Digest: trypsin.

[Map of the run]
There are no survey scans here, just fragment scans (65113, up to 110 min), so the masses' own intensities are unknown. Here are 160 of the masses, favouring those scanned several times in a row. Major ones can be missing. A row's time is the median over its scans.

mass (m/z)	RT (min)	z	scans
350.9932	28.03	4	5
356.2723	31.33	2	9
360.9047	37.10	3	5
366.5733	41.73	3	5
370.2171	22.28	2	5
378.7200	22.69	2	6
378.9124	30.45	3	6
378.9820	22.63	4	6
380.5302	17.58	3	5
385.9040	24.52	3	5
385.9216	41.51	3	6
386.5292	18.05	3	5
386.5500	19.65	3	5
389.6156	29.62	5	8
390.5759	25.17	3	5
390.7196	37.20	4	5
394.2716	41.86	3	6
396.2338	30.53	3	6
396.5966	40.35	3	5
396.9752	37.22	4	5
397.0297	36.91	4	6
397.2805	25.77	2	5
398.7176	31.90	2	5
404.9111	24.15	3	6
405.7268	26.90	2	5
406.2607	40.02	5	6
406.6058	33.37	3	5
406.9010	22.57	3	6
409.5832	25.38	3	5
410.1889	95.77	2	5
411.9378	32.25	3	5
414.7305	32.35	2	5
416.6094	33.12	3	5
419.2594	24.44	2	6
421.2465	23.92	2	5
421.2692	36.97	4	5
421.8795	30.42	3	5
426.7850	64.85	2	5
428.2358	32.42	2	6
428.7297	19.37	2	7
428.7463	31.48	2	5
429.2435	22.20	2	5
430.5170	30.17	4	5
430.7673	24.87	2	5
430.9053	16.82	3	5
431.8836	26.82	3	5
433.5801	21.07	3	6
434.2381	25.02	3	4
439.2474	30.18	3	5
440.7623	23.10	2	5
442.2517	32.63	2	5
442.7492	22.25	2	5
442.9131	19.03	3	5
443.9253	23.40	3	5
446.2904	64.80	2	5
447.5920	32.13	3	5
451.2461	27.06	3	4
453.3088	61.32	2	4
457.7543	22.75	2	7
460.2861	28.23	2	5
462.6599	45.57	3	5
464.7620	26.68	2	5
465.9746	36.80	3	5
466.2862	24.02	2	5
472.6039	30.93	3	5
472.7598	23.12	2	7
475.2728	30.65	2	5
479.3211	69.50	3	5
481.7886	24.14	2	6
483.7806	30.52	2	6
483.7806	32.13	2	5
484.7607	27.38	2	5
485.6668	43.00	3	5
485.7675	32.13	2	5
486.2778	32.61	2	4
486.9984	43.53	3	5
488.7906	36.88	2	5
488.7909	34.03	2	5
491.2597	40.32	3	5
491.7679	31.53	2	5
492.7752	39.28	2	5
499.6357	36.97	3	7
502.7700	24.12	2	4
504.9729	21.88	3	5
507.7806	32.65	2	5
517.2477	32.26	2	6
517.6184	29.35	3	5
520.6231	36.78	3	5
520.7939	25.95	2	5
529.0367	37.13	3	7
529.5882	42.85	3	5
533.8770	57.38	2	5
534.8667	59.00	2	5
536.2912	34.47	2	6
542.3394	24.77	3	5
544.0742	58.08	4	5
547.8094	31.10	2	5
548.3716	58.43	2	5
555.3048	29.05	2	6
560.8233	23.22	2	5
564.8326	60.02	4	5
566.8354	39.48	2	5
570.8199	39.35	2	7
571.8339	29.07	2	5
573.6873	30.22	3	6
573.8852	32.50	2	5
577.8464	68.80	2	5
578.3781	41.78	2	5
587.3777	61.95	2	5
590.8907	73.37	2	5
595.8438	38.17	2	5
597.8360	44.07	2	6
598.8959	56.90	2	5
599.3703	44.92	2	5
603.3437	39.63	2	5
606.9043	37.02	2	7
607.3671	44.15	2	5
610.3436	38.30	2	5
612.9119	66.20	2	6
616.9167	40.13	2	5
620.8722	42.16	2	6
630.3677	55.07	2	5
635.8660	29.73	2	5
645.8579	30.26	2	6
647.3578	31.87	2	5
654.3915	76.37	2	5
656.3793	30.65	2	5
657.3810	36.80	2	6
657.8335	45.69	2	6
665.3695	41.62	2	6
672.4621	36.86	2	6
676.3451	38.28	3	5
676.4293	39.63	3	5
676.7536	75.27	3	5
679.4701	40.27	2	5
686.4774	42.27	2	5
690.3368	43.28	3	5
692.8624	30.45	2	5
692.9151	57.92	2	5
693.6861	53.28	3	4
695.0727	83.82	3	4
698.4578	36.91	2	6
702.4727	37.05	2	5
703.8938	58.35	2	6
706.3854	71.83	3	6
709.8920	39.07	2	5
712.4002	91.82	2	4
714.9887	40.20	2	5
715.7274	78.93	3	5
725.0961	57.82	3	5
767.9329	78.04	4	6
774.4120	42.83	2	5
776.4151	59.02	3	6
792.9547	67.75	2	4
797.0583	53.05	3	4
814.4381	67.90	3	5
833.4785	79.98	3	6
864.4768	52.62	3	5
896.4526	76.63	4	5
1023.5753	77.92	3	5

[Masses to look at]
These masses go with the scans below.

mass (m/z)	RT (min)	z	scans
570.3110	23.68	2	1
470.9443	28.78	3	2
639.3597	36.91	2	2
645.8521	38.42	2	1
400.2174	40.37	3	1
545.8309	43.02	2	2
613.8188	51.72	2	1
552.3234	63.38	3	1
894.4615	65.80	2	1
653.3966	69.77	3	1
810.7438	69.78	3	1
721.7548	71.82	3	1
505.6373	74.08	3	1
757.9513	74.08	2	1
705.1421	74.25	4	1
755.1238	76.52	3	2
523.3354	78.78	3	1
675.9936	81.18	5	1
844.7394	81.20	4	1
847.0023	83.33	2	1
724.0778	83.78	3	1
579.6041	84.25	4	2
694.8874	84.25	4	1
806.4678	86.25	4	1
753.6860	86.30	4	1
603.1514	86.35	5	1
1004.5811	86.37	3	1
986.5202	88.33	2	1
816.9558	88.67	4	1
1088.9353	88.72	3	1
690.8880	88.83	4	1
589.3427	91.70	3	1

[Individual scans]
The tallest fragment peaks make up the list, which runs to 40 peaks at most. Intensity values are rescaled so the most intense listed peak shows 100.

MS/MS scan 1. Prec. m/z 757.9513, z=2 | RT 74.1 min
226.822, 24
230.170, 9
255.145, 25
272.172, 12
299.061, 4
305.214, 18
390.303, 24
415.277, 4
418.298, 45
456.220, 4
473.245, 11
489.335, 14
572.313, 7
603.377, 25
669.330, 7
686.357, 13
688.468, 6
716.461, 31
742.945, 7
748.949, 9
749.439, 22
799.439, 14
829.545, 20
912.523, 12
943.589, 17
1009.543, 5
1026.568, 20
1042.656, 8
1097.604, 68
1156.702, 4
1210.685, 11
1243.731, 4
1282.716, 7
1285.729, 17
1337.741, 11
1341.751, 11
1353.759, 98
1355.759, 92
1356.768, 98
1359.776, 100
Explained peaks:
272.172 → y2
473.245 → y5
572.313 → y6
686.357 → y7
799.439 → y8
912.523 → y9
1026.568 → y10
1097.604 → y11
418.298 → b1
489.335 → b2
603.377 → b3
716.461 → b4
829.545 → b5
943.589 → b6
1042.656 → b7
1156.702 → b9
1243.731 → b10
255.145 → y2-NH3
456.220 → y5-NH3
669.330 → y7-NH3
1009.543 → y10-NH3
390.303 → a1
688.468 → a4
748.949 → parent-H2O++
749.439 → parent-NH3++
305.214 → intact tag
Sequence: [TMTpro]-IANLINVGGSPR (about even) or [TMTpro]-LANLINVGGSPR (less likely)
Leucine and isoleucine cannot be told apart here.

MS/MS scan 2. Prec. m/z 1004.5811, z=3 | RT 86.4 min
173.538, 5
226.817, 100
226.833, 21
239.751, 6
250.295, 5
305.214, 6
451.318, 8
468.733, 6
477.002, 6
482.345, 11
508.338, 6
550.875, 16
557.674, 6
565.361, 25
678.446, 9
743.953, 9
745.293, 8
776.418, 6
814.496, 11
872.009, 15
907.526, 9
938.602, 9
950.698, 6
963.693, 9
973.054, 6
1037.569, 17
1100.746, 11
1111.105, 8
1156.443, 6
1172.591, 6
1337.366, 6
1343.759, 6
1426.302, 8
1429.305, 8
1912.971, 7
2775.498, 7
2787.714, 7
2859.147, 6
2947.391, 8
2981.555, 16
Explained peaks:
451.318 → y1
565.361 → y2
678.446 → y3
938.602 → y5
963.693 → b3
482.345 → b3++
1100.746 → b4
550.875 → b4++
814.496 → b9++
872.009 → b10++
907.526 → b11++
973.054 → b12++
1037.569 → b13++
1111.105 → b14++
305.214 → intact tag
Sequence: [TMTpro]-K[TMTpro]IIHPMGEIDAMEFLINK[TMTpro] (almost certain)

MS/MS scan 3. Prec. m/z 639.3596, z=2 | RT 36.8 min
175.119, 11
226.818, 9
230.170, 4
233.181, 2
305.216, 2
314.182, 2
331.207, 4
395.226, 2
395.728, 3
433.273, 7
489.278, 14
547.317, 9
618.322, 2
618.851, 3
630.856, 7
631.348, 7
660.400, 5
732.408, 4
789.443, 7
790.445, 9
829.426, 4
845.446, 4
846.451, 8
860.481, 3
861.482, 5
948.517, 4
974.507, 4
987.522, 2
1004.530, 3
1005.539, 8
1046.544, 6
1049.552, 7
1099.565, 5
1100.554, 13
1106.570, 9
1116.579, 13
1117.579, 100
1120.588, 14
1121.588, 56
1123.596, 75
Explained peaks:
175.119 → y1
331.207 → y3
489.278 → y5
618.322 → y6
845.446 → y8
433.273 → b1
547.317 → b2
660.400 → b3
789.443 → b4
860.481 → b5
1004.530 → b7
314.182 → y3-NH3
305.216 → intact tag
Sequence: [TMTpro]-QNLEASGVR (almost certain)

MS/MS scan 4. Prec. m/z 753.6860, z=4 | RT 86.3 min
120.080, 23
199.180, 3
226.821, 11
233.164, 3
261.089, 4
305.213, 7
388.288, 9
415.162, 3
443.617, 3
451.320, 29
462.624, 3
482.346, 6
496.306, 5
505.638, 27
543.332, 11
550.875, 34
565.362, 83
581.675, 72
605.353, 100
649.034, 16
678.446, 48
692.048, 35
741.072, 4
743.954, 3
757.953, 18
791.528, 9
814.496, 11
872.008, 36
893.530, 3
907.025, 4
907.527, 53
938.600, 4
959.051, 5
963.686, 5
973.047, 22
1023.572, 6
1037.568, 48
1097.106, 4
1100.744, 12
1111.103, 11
Same neutral mass as scan 2, at another charge and at about the same time. The peaks in common include that scan's b11++, b12++, b13++, b14++, y1, y2, y3 and y5.
Explained peaks:
451.320 → y1
565.362 → y2
678.446 → y3
791.528 → y4
938.600 → y5
963.686 → b3
482.346 → b3++
1100.744 → b4
550.875 → b4++
443.617 → b6+++
462.624 → b7+++
757.953 → b8++
505.638 → b8+++
814.496 → b9++
543.332 → b9+++
872.008 → b10++
581.675 → b10+++
907.527 → b11++
605.353 → b11+++
973.047 → b12++
649.034 → b12+++
1037.568 → b13++
692.048 → b13+++
1111.103 → b14++
741.072 → b14+++
261.089 → internal-ME
415.162 → internal-PMGE
120.080 → Imm-F
305.213 → intact tag
Sequence: [TMTpro]-K[TMTpro]IIHPMGEIDAMEFLINK[TMTpro] (almost certain)

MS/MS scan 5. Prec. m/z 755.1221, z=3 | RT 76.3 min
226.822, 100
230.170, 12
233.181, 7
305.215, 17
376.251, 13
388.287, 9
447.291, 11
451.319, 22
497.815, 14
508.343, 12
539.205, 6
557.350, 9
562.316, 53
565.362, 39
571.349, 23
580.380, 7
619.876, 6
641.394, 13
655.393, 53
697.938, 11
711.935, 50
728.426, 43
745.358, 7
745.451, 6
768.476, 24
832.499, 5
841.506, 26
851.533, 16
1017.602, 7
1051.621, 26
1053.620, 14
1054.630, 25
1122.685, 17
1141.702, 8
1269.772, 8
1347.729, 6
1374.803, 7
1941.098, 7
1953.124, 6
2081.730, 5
Explained peaks:
451.319 → y1
508.343 → y2
565.362 → y3
728.426 → y4
841.506 → y5
1122.685 → y8
1269.772 → y9
851.533 → y10++
376.251 → b1
447.291 → b2
562.316 → b3
497.815 → b4++
1141.702 → b5
571.349 → b5++
619.876 → b6++
655.393 → b7++
711.935 → b8++
768.476 → b9++
580.380 → internal-K[TMTpro]F
305.215 → intact tag
Sequence: [TMTpro]-AAN[Deamidated]K[TMTpro]FPAIIYGGK[TMTpro] (almost certain)

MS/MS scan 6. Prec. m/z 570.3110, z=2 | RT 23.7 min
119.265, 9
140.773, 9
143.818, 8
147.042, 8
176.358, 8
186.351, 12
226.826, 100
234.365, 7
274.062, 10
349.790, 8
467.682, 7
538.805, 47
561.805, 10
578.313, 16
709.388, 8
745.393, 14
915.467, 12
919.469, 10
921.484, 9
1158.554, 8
Explained peaks: none
Sequence: no confident match

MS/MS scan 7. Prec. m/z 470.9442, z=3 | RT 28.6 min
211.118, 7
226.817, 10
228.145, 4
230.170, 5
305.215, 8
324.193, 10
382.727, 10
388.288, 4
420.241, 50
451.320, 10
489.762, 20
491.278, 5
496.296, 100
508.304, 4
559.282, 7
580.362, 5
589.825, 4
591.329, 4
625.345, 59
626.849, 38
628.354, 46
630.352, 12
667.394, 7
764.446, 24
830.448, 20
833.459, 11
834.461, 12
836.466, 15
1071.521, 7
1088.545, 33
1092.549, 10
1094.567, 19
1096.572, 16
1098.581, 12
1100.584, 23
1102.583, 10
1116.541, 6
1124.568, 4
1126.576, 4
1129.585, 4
Explained peaks:
451.320 → y1
580.362 → y2
667.394 → y3
764.446 → y4
382.727 → y4++
496.296 → y6++
420.241 → b1
491.278 → b2
324.193 → b3++
630.352 → b3-NH3
305.215 → intact tag
Sequence: [TMTpro]-DARPSEK[TMTpro] (almost certain)

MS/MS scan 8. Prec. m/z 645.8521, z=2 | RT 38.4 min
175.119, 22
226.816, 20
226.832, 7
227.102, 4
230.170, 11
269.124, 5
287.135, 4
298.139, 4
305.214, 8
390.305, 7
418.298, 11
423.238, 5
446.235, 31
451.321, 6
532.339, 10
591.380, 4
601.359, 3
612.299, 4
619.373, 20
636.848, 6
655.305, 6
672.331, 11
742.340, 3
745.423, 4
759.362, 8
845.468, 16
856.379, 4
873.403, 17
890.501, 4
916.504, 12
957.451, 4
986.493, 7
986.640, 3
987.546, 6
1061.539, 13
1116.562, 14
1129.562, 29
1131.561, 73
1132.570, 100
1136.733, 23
Explained peaks:
175.119 → y1
446.235 → y4
672.331 → y6
759.362 → y7
873.403 → y8
418.298 → b1
532.339 → b2
619.373 → b3
845.468 → b5
916.504 → b6
987.546 → b7
287.135 → y2-NH3
655.305 → y6-NH3
742.340 → y7-NH3
856.379 → y8-NH3
601.359 → b3-H2O
390.305 → a1
591.380 → a3
636.848 → parent-H2O++
298.139 → internal-PEA
305.214 → intact tag
Sequence: [TMTpro]-LNSPEAAER (almost certain)

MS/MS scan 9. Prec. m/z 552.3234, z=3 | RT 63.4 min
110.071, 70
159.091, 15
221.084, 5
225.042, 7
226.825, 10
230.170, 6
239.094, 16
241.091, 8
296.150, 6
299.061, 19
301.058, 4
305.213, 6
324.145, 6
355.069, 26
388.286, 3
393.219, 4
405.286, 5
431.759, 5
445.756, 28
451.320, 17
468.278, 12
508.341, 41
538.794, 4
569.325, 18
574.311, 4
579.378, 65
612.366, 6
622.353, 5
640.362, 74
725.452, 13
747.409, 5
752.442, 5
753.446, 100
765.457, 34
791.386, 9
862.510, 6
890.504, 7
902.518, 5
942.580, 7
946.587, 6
Explained peaks:
451.320 → y1
508.341 → y2
579.378 → y3
765.457 → y4
902.518 → y5
468.278 → b1
569.325 → b2
640.362 → b3
753.446 → b4
890.504 → b5
445.756 → b5++
538.794 → b6++
574.311 → b7++
622.353 → b3-H2O
612.366 → a3
725.452 → a4
862.510 → a5
296.150 → internal-HW-CO
324.145 → internal-HW
110.071 → Imm-H
159.091 → Imm-W
305.213 → intact tag
Sequence: [TMTpro]-YTALHWAGK[TMTpro] (almost certain)

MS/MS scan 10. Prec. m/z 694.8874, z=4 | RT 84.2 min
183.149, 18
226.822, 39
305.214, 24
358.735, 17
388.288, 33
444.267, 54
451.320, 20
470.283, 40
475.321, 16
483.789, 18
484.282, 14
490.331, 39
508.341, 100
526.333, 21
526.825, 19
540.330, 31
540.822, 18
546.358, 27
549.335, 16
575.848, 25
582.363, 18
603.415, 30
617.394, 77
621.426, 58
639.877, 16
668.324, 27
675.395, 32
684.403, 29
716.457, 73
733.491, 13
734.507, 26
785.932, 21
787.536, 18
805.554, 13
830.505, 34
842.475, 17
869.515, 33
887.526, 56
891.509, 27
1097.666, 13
Explained peaks:
785.932 → y11++
842.475 → y12++
668.324 → b3
305.214 → intact tag
Sequence: [TMTpro]-M[Oxidation]TDIAQLLGK[TMTpro]DADNLLQHR (about even)

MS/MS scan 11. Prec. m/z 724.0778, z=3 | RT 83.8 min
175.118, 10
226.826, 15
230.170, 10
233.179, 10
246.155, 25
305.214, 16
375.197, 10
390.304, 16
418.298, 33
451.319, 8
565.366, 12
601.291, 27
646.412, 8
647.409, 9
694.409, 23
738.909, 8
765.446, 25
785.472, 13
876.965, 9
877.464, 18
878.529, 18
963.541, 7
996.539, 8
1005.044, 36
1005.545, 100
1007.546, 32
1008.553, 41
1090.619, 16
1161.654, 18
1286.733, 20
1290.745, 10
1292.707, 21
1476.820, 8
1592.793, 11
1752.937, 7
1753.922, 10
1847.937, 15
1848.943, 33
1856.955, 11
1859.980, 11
Explained peaks:
175.118 → y1
246.155 → y2
375.197 → y3
601.291 → y5
1090.619 → y7
1161.654 → y8
1292.707 → y9
1476.820 → y11
738.909 → y11++
1752.937 → y13
876.965 → y13++
418.298 → b1
565.366 → b2
694.409 → b3
765.446 → b4
878.529 → b5
785.472 → b9++
390.304 → a1
305.214 → intact tag
Sequence: [TMTpro]-IFEAIMAGK[TMTpro]PEEAR (almost certain)

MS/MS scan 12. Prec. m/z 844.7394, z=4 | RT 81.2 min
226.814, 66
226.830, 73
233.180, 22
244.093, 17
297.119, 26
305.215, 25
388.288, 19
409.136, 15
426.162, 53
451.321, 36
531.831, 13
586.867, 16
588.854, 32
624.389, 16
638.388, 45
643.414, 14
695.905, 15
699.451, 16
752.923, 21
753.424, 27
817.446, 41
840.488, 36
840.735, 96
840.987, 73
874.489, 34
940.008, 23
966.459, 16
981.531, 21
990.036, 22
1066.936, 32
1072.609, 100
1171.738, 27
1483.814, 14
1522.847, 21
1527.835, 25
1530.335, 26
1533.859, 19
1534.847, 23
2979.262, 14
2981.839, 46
Explained peaks:
451.321 → y1
1171.738 → y5
699.451 → y7++
531.831 → b4++
588.854 → b5++
638.388 → b6++
752.923 → b8++
817.446 → b9++
990.036 → b12++
840.488 → parent-NH3++++
305.215 → intact tag
753.424 → b8++ isotope
840.735 → parent-NH3++++ isotope
840.987 → parent-NH3++++ 2nd isotope
Sequence: [TMTpro]-PNNK[TMTpro]NVNDELMTLLNSSK[TMTpro]K[TMTpro] (highly likely)

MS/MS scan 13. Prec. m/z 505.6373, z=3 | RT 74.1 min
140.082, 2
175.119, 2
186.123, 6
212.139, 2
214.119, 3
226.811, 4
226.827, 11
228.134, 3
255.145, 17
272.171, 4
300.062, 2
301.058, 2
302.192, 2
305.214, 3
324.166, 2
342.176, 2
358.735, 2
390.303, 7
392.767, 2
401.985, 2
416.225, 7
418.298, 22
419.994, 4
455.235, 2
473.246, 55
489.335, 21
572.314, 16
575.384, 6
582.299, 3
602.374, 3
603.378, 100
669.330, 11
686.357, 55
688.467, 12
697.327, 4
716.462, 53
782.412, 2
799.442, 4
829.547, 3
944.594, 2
Explained peaks:
175.119 → y1
272.171 → y2
416.225 → y4
473.246 → y5
572.314 → y6
686.357 → y7
799.442 → y8
418.298 → b1
489.335 → b2
603.378 → b3
716.462 → b4
829.547 → b5
255.145 → y2-NH3
342.176 → y3-NH3
455.235 → y5-H2O
669.330 → y7-NH3
782.412 → y8-NH3
390.303 → a1
575.384 → a3
688.467 → a4
186.123 → internal-NV-CO
214.119 → internal-NV
228.134 → internal-NL
305.214 → intact tag
Sequence: [TMTpro]-IANLINVGGSPR (about even) or [TMTpro]-LANLINVGGSPR (less likely)
Leucine and isoleucine cannot be told apart here.

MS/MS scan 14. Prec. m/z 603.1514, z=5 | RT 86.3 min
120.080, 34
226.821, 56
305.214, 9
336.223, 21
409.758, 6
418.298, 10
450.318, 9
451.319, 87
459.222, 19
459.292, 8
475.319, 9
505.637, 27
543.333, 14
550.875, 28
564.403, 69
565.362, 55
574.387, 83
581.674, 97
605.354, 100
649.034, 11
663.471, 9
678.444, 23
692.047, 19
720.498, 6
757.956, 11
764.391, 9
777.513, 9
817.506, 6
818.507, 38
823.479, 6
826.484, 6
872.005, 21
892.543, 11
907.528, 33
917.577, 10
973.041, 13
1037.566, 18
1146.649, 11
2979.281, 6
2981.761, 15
The same neutral mass as scan 2, at another charge and at about the same time. The peaks in common include that scan's b4++, b10++, b11++, b12++, b13++, y1, y2 and y3.
Explained peaks:
451.319 → y1
565.362 → y2
678.444 → y3
550.875 → b4++
757.956 → b8++
505.637 → b8+++
543.333 → b9+++
872.005 → b10++
581.674 → b10+++
907.528 → b11++
605.354 → b11+++
973.041 → b12++
649.034 → b12+++
1037.566 → b13++
692.047 → b13+++
120.080 → Imm-F
305.214 → intact tag
Sequence: [TMTpro]-K[TMTpro]IIHPMGEIDAMEFLINK[TMTpro] (almost certain)
Probably mixed in: [TMTpro]-IGVPFVDGGVIK[TMTpro], 3+, precursor 603.71. Ions: b2 475.319, y2 564.403, b3 574.387, y3 663.471, y5 777.513, b5 818.507, y6 892.543, b6 917.577, b9 1146.649

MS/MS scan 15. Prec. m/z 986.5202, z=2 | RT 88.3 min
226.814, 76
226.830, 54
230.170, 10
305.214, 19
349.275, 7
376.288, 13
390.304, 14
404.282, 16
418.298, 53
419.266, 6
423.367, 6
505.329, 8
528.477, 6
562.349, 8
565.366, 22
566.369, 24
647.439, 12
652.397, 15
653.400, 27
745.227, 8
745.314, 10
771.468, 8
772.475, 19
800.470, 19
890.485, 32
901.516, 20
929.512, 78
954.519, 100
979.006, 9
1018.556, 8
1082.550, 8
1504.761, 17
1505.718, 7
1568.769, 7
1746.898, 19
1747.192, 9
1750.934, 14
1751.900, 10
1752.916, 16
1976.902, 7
Explained peaks:
890.485 → y7
1568.769 → y13
404.282 → b1
505.329 → b2
562.349 → b3
1082.550 → b7
1504.761 → y13-CH4SO
1018.556 → b7-CH4SO
376.288 → a1
954.519 → parent-CH4SO++
305.214 → intact tag
Sequence: [TMTpro]-VTGIM[Oxidation]MEPFNPFLR (about even) or [TMTpro]-VTGIMM[Oxidation]EPFNPFLR (about even)
The fragments leave the site open.

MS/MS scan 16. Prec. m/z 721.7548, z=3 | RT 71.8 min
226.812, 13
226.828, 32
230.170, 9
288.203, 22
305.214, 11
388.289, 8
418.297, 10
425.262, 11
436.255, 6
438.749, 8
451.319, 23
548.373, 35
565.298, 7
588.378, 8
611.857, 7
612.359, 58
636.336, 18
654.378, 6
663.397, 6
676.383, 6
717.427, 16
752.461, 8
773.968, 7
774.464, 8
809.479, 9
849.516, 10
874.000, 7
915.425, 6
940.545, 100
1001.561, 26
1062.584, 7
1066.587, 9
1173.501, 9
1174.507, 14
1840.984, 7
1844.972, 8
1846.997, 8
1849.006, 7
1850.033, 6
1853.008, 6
Explained peaks:
288.203 → y2
940.545 → y8
418.297 → b1
676.383 → b3
612.359 → b5++
717.427 → b7++
773.968 → b8++
305.214 → intact tag
774.464 → b8++ isotope
Sequence: [TMTpro]-LEEK[TMTpro]DPLLAEEIR (almost certain)

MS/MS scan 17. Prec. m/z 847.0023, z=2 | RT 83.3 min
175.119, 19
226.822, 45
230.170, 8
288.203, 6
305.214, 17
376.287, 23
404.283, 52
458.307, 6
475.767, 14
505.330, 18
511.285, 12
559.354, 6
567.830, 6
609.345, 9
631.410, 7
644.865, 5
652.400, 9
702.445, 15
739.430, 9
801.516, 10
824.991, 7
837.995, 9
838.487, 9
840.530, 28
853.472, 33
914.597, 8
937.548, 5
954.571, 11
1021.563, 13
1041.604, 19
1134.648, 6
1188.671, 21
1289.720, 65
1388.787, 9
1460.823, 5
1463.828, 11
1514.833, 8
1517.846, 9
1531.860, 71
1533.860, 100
Explained peaks:
175.119 → y1
458.307 → y4
559.354 → y5
840.530 → y8
954.571 → y9
1041.604 → y10
1188.671 → y11
1289.720 → y12
404.283 → b1
505.330 → b2
652.400 → b3
739.430 → b4
853.472 → b5
1021.563 → b7
1134.648 → b8
937.548 → y9-NH3
376.287 → a1
837.995 → parent-H2O++
838.487 → parent-NH3++
305.214 → intact tag
Sequence: [TMTpro]-VTFSNPAITALVR (almost certain)
Probably mixed in: [TMTpro]-AAAIAVIHTAMPAGDVWTIDQNK[TMTpro]DLR, 4+, precursor 847.22. Ions: y2 288.203, b4 631.410, b5 702.445, b6 801.516, b7 914.597

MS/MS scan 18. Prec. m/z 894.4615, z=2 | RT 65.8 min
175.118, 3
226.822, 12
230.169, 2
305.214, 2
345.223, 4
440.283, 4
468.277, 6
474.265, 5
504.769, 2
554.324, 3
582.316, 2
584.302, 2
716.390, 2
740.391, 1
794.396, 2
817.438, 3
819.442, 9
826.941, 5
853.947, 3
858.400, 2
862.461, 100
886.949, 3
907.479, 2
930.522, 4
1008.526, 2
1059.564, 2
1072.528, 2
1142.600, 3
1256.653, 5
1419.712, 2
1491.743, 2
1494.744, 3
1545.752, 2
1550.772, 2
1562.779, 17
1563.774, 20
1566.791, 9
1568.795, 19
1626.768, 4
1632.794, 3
Explained peaks:
175.118 → y1
345.223 → y3
474.265 → y4
716.390 → y6
817.438 → y7
930.522 → y8
1059.564 → y9
468.277 → b1
582.316 → b2
858.400 → b4
1072.528 → b6
1142.600 → y10-CH4SO
794.396 → b4-CH4SO
907.479 → b5-CH4SO
1008.526 → b6-CH4SO
440.283 → a1
554.324 → a2
862.461 → parent-CH4SO++
305.214 → intact tag
Sequence: [TMTpro]-YNM[Oxidation]ELTLEEAVR (almost certain)

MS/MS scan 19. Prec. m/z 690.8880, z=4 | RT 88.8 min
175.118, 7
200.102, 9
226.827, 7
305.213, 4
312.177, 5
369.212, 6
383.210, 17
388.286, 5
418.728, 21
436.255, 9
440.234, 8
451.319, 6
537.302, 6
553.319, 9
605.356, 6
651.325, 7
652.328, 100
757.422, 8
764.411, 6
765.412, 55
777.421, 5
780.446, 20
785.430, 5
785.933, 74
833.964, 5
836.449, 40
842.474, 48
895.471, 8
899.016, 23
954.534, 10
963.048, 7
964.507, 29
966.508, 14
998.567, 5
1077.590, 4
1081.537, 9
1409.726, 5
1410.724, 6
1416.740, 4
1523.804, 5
Explained peaks:
175.118 → y1
312.177 → y2
440.234 → y3
553.319 → y4
780.446 → y6
895.471 → y7
966.508 → y8
1081.537 → y9
757.422 → y10++
785.933 → y11++
842.474 → y12++
899.016 → y13++
963.048 → y14++
998.567 → y15++
436.255 → b1
537.302 → b2
652.328 → b3
765.412 → b4
836.449 → b5
964.507 → b6
1077.590 → b7
777.421 → y11-NH3++
833.964 → y12-NH3++
954.534 → y14-NH3++
200.102 → internal-AQ
605.356 → internal-GK[TMTpro]D
305.213 → intact tag
Sequence: [TMTpro]-MTDIAQLLGK[TMTpro]DADNLLQHR (almost certain)

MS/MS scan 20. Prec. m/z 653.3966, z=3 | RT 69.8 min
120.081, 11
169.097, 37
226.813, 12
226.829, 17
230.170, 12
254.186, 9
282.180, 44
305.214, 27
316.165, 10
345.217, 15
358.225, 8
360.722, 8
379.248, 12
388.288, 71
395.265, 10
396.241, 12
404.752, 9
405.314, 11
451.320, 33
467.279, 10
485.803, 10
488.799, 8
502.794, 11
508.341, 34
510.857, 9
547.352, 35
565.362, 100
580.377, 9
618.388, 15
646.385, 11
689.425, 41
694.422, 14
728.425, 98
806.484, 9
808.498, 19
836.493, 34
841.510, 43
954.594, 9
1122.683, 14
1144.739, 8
Compared with scan 5, this peptide measures about 305.18 Da lighter. Recurring here: that scan's y1, y2, y3, y4, y5 and y8. Shifted by that mass, divided by the ion's charge: scan 5's b6++ to 467.279, b7++ to 502.794.
Explained peaks:
451.320 → y1
508.341 → y2
565.362 → y3
728.425 → y4
841.510 → y5
954.594 → y6
1122.683 → y8
689.425 → b4
345.217 → b4++
836.493 → b5
467.279 → b6++
502.794 → b7++
547.352 → y3-H2O
808.498 → a5
169.097 → internal-PA
282.180 → internal-PAI
316.165 → internal-FPA
395.265 → internal-PAII
580.377 → internal-K[TMTpro]F
618.388 → internal-ANK[TMTpro]
694.422 → internal-NK[TMTpro]F
120.081 → Imm-F
305.214 → intact tag
Sequence: AANK[TMTpro]FPAIIYGGK[TMTpro] (almost certain)

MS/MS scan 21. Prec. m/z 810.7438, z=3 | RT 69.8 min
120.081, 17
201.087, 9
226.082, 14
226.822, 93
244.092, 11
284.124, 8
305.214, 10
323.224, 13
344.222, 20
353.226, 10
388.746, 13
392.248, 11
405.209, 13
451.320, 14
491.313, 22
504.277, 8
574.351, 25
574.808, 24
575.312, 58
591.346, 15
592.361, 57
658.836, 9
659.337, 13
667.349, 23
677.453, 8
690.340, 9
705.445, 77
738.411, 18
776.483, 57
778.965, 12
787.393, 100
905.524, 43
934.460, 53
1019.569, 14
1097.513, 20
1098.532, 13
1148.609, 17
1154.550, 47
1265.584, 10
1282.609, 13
Explained peaks:
405.209 → y3
504.277 → y4
575.312 → y5
690.340 → y6
787.393 → y7
934.460 → y8
1154.550 → y10
1282.609 → y11
392.248 → b1
491.313 → b2
592.361 → b3
705.445 → b4
776.483 → b5
905.524 → b6
1019.569 → b7
1148.609 → b8
1265.584 → y11-NH3
574.351 → b3-H2O
677.453 → a4
201.087 → internal-AE
226.082 → internal-EN-H2O
244.092 → internal-EN
284.124 → internal-PDA
120.081 → Imm-F
305.214 → intact tag
Sequence: [TMTpro]-SVTLAENEQGYFPDAVTER (almost certain)

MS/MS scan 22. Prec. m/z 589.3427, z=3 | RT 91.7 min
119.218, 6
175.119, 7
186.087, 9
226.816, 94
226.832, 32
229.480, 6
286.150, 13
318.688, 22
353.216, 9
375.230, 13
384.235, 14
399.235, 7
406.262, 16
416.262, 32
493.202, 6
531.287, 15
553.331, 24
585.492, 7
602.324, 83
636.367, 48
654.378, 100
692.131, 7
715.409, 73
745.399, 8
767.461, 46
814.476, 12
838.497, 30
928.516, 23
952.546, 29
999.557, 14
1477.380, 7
Explained peaks:
175.119 → y1
416.262 → y3
531.287 → y4
602.324 → y5
715.409 → y6
814.476 → y7
928.516 → y8
999.557 → y9
406.262 → b1
553.331 → b2
654.378 → b3
767.461 → b4
838.497 → b5
952.546 → b6
286.150 → y2-NH3
399.235 → y3-NH3
636.367 → b3-H2O
186.087 → internal-AN
Sequence: [TMTpro]-TFTIANVIADLQR (almost certain)

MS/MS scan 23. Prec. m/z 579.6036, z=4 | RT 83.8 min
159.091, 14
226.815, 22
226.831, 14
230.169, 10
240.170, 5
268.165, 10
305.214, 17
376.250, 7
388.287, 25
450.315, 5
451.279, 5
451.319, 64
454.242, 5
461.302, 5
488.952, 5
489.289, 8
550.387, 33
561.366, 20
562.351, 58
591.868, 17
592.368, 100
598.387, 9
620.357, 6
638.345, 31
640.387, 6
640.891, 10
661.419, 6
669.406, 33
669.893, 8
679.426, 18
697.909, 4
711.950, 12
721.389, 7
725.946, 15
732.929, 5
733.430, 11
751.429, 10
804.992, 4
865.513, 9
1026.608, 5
Explained peaks:
451.319 → y1
550.387 → y2
679.426 → y3
865.513 → y4
376.250 → b1
638.345 → b3
751.429 → b4
592.368 → b5++
640.891 → b6++
669.406 → b7++
725.946 → b8++
661.419 → y3-H2O
268.165 → internal-PGL
454.242 → internal-PGLW
159.091 → Imm-W
305.214 → intact tag
Sequence: [TMTpro]-AFDIK[TMTpro]PGLWEVK[TMTpro] (almost certain)

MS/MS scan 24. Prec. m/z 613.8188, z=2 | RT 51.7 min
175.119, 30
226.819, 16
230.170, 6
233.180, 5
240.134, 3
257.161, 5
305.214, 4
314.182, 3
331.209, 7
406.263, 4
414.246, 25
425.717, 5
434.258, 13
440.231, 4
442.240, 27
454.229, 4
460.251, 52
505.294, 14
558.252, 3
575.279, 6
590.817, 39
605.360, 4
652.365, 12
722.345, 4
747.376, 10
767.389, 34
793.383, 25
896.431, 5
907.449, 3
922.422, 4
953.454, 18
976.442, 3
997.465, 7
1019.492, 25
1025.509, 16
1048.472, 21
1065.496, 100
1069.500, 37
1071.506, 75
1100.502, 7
Explained peaks:
175.119 → y1
331.209 → y3
460.251 → y4
575.279 → y5
722.345 → y6
793.383 → y7
434.258 → b1
505.294 → b2
652.365 → b3
767.389 → b4
896.431 → b5
953.454 → b6
257.161 → y2-NH3
314.182 → y3-NH3
442.240 → y4-H2O
558.252 → y5-NH3
406.263 → a1
305.214 → intact tag
Sequence: [TMTpro]-EAFDT[Formyl]GVR (highly likely)

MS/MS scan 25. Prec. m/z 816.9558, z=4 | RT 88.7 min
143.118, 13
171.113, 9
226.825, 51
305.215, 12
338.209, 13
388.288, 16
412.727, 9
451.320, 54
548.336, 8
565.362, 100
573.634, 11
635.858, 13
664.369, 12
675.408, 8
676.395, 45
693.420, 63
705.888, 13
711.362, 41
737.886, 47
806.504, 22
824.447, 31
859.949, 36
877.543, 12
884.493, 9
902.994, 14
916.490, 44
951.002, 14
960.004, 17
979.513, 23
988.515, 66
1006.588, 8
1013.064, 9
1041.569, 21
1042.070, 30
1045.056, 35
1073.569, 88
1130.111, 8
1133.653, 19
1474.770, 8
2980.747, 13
Explained peaks:
451.320 → y1
565.362 → y2
693.420 → y3
806.504 → y4
877.543 → y5
1006.588 → y6
711.362 → b4
824.447 → b5
1133.653 → b8
635.858 → b9++
664.369 → b10++
1474.770 → b11
737.886 → b11++
859.949 → b13++
916.490 → b14++
960.004 → b15++
988.515 → b16++
1045.056 → b17++
1073.569 → b18++
1130.111 → b19++
548.336 → y2-NH3
675.408 → y3-H2O
676.395 → y3-NH3
951.002 → b15-H2O++
979.513 → b16-H2O++
143.118 → internal-GI-CO
171.113 → internal-GI
305.215 → intact tag
Sequence: [TMTpro]-SFGDIPLVHGM[Oxidation]PFISGIGIEALQNK[TMTpro] (almost certain)

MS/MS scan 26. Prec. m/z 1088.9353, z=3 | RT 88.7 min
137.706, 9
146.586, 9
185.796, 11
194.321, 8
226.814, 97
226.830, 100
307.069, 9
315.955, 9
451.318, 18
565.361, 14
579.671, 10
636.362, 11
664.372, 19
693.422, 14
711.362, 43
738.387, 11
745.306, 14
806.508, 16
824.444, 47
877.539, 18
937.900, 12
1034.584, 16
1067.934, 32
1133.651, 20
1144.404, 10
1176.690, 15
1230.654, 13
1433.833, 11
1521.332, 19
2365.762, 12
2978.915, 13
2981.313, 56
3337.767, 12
Same neutral mass as scan 25, in a different charge state and at about the same time. The peaks in common include scan 25's b5, b8, b10++, y1, y2, y3, y4 and y5.
Explained peaks:
451.318 → y1
565.361 → y2
693.422 → y3
806.508 → y4
877.539 → y5
1176.690 → y8
1433.833 → y11
711.362 → b4
824.444 → b5
1034.584 → b7
1133.651 → b8
664.372 → b10++
Sequence: [TMTpro]-SFGDIPLVHGM[Oxidation]PFISGIGIEALQNK[TMTpro] (almost certain)

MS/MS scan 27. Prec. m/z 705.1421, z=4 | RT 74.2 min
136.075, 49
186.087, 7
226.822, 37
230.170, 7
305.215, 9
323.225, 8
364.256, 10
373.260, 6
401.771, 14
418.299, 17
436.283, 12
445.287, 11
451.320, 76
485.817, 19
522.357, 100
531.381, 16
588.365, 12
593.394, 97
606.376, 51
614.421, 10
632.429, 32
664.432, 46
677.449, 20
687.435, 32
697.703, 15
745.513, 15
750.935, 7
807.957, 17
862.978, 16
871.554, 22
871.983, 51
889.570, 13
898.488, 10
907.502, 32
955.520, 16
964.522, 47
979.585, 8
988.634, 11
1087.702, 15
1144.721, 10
Explained peaks:
451.320 → y1
522.357 → y2
593.394 → y3
664.432 → y4
418.299 → b1
531.381 → b2
632.429 → b3
745.513 → b4
889.570 → b6
988.634 → b7
1087.702 → b8
1144.721 → b9
614.421 → b3-H2O
871.554 → b6-H2O
186.087 → internal-GQ
136.075 → Imm-Y
305.215 → intact tag
Sequence: [TMTpro]-IITIGSVVGTM[Oxidation]GNGGQANYAAAK[TMTpro] (almost certain)

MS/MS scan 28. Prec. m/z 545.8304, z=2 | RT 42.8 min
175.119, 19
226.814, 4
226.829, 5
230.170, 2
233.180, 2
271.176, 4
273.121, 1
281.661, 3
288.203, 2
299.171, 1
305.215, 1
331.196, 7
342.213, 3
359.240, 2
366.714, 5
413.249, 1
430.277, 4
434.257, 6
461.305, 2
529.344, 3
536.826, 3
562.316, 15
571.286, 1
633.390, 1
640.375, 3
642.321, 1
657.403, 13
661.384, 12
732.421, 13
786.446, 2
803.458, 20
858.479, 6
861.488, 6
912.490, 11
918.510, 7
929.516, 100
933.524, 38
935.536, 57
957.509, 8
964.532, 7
Explained peaks:
175.119 → y1
288.203 → y2
359.240 → y3
430.277 → y4
529.344 → y5
657.403 → y6
434.257 → b1
562.316 → b2
661.384 → b3
732.421 → b4
803.458 → b5
271.176 → y2-NH3
342.213 → y3-NH3
413.249 → y4-NH3
640.375 → y6-NH3
633.390 → a3
536.826 → parent-H2O++
299.171 → internal-QVA
305.215 → intact tag
Sequence: [TMTpro]-EQVAALR (almost certain)

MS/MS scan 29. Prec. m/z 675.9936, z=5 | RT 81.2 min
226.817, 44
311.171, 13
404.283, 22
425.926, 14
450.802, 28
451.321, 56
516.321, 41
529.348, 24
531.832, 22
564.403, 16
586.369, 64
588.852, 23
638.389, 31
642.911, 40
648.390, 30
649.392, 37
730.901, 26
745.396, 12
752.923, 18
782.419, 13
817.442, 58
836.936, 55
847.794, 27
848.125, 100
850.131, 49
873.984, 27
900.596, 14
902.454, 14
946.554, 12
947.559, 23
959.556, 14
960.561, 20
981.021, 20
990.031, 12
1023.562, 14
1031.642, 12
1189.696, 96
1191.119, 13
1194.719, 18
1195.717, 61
Same neutral mass as scan 12, at another charge and at about the same time. Recurring here: that scan's b4++, b5++, b6++, b8++, b9++, b12++ and y1.
Explained peaks:
451.321 → y1
529.348 → y4++
586.369 → y5++
642.911 → y6++
531.832 → b4++
588.852 → b5++
638.389 → b6++
752.923 → b8++
817.442 → b9++
873.984 → b10++
990.031 → b12++
981.021 → b12-H2O++
Sequence: [TMTpro]-PNNK[TMTpro]NVNDELMTLLNSSK[TMTpro]K[TMTpro] (almost certain)

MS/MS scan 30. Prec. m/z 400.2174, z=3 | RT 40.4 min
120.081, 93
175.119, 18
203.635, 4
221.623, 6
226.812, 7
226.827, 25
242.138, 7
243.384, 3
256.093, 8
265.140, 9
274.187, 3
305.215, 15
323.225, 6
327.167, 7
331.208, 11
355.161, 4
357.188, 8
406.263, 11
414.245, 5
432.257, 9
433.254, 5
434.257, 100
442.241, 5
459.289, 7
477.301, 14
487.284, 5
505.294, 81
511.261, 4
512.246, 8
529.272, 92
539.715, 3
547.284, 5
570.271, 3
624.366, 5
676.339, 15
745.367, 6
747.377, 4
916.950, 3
Against scan 24, this peptide measures about 27.99 Da lighter. The peaks in common include that scan's b1, b2, y1 and y3. Moved by the same mass: scan 24's y4 to 432.257, y5 to 547.284.
Explained peaks:
175.119 → y1
274.187 → y2
331.208 → y3
432.257 → y4
547.284 → y5
434.257 → b1
505.294 → b2
414.245 → y4-H2O
529.272 → y5-H2O
265.140 → y5-H2O++
676.339 → y6-H2O
747.377 → y7-H2O
487.284 → b2-H2O
406.263 → a1
477.301 → a2
624.366 → a3
120.081 → Imm-F
305.215 → intact tag
Sequence: [TMTpro]-EAFDTGVR (almost certain)

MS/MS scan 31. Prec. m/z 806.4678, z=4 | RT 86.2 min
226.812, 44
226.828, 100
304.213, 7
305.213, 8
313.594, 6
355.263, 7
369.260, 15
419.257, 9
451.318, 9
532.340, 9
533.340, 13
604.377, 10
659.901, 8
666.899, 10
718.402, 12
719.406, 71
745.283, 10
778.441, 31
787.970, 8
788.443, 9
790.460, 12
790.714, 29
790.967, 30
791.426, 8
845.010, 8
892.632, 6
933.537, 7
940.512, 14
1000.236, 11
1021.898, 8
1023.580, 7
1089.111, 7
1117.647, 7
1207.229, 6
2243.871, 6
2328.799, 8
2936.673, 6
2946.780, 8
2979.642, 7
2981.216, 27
Explained peaks:
304.213 → y2++
933.537 → y5
1117.647 → y7
369.260 → b1++
791.426 → b8++
940.512 → b11++
1089.111 → b14++
790.460 → parent-CH4SO++++
305.213 → intact tag
790.714 → parent-CH4SO++++ isotope
790.967 → parent-CH4SO++++ 2nd isotope
Sequence: [TMTpro]-K[TMTpro]PM[Oxidation]LWDADALNLLAINPDK[TMTpro]R (highly likely)

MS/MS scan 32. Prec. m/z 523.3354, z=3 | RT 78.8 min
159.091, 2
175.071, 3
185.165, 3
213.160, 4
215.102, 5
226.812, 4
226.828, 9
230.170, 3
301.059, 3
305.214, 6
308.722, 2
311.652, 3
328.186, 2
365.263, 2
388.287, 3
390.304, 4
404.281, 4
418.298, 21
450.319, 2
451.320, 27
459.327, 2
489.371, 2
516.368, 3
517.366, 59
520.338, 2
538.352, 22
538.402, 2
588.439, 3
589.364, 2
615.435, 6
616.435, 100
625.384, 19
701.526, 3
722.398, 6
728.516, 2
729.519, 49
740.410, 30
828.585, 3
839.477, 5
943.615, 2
Explained peaks:
451.320 → y1
538.352 → y2
625.384 → y3
740.410 → y4
839.477 → y5
418.298 → b1
517.366 → b2
616.435 → b3
729.519 → b4
828.585 → b5
943.615 → b6
520.338 → y2-H2O
722.398 → y4-H2O
390.304 → a1
489.371 → a2
588.439 → a3
701.526 → a4
175.071 → internal-SS
185.165 → internal-VL-CO
213.160 → internal-VL
215.102 → internal-VD
328.186 → internal-LVD
305.214 → intact tag
Sequence: [TMTpro]-LVVLVDSSK[TMTpro] (almost certain)

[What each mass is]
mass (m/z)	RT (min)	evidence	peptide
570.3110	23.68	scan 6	unlabelled
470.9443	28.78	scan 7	[TMTpro]-DARPSEK[TMTpro]
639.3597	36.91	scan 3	[TMTpro]-QNLEASGVR
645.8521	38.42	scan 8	[TMTpro]-LNSPEAAER
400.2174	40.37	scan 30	[TMTpro]-EAFDTGVR
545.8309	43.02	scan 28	[TMTpro]-EQVAALR
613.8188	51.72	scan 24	[TMTpro]-EAFDT[Formyl]GVR
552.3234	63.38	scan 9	[TMTpro]-YTALHWAGK[TMTpro]
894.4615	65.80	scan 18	[TMTpro]-YNM[Oxidation]ELTLEEAVR
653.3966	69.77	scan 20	AANK[TMTpro]FPAIIYGGK[TMTpro]
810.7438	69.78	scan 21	[TMTpro]-SVTLAENEQGYFPDAVTER
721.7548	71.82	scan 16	[TMTpro]-LEEK[TMTpro]DPLLAEEIR
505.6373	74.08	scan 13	[TMTpro]-IANLINVGGSPR (I or L uncertain)
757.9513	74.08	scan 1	[TMTpro]-IANLINVGGSPR (I or L uncertain)
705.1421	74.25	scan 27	[TMTpro]-IITIGSVVGTM[Oxidation]GNGGQANYAAAK[TMTpro]
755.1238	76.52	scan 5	[TMTpro]-AAN[Deamidated]K[TMTpro]FPAIIYGGK[TMTpro]
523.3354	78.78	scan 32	[TMTpro]-LVVLVDSSK[TMTpro]
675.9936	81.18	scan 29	[TMTpro]-PNNK[TMTpro]NVNDELMTLLNSSK[TMTpro]K[TMTpro]
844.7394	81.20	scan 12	[TMTpro]-PNNK[TMTpro]NVNDELMTLLNSSK[TMTpro]K[TMTpro]
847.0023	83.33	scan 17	[TMTpro]-VTFSNPAITALVR
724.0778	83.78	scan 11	[TMTpro]-IFEAIMAGK[TMTpro]PEEAR
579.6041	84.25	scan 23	[TMTpro]-AFDIK[TMTpro]PGLWEVK[TMTpro]
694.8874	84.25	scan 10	[TMTpro]-M[Oxidation]TDIAQLLGK[TMTpro]DADNLLQHR (uncertain)
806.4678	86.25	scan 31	[TMTpro]-K[TMTpro]PM[Oxidation]LWDADALNLLAINPDK[TMTpro]R
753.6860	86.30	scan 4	[TMTpro]-K[TMTpro]IIHPMGEIDAMEFLINK[TMTpro]
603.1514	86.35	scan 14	[TMTpro]-K[TMTpro]IIHPMGEIDAMEFLINK[TMTpro]
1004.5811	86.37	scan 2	[TMTpro]-K[TMTpro]IIHPMGEIDAMEFLINK[TMTpro]
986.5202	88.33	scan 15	[TMTpro]-VTGIM[Oxidation]MEPFNPFLR (site uncertain)
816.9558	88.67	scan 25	[TMTpro]-SFGDIPLVHGM[Oxidation]PFISGIGIEALQNK[TMTpro]
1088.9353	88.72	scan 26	[TMTpro]-SFGDIPLVHGM[Oxidation]PFISGIGIEALQNK[TMTpro]
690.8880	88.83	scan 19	[TMTpro]-MTDIAQLLGK[TMTpro]DADNLLQHR
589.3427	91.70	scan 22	[TMTpro]-TFTIANVIADLQR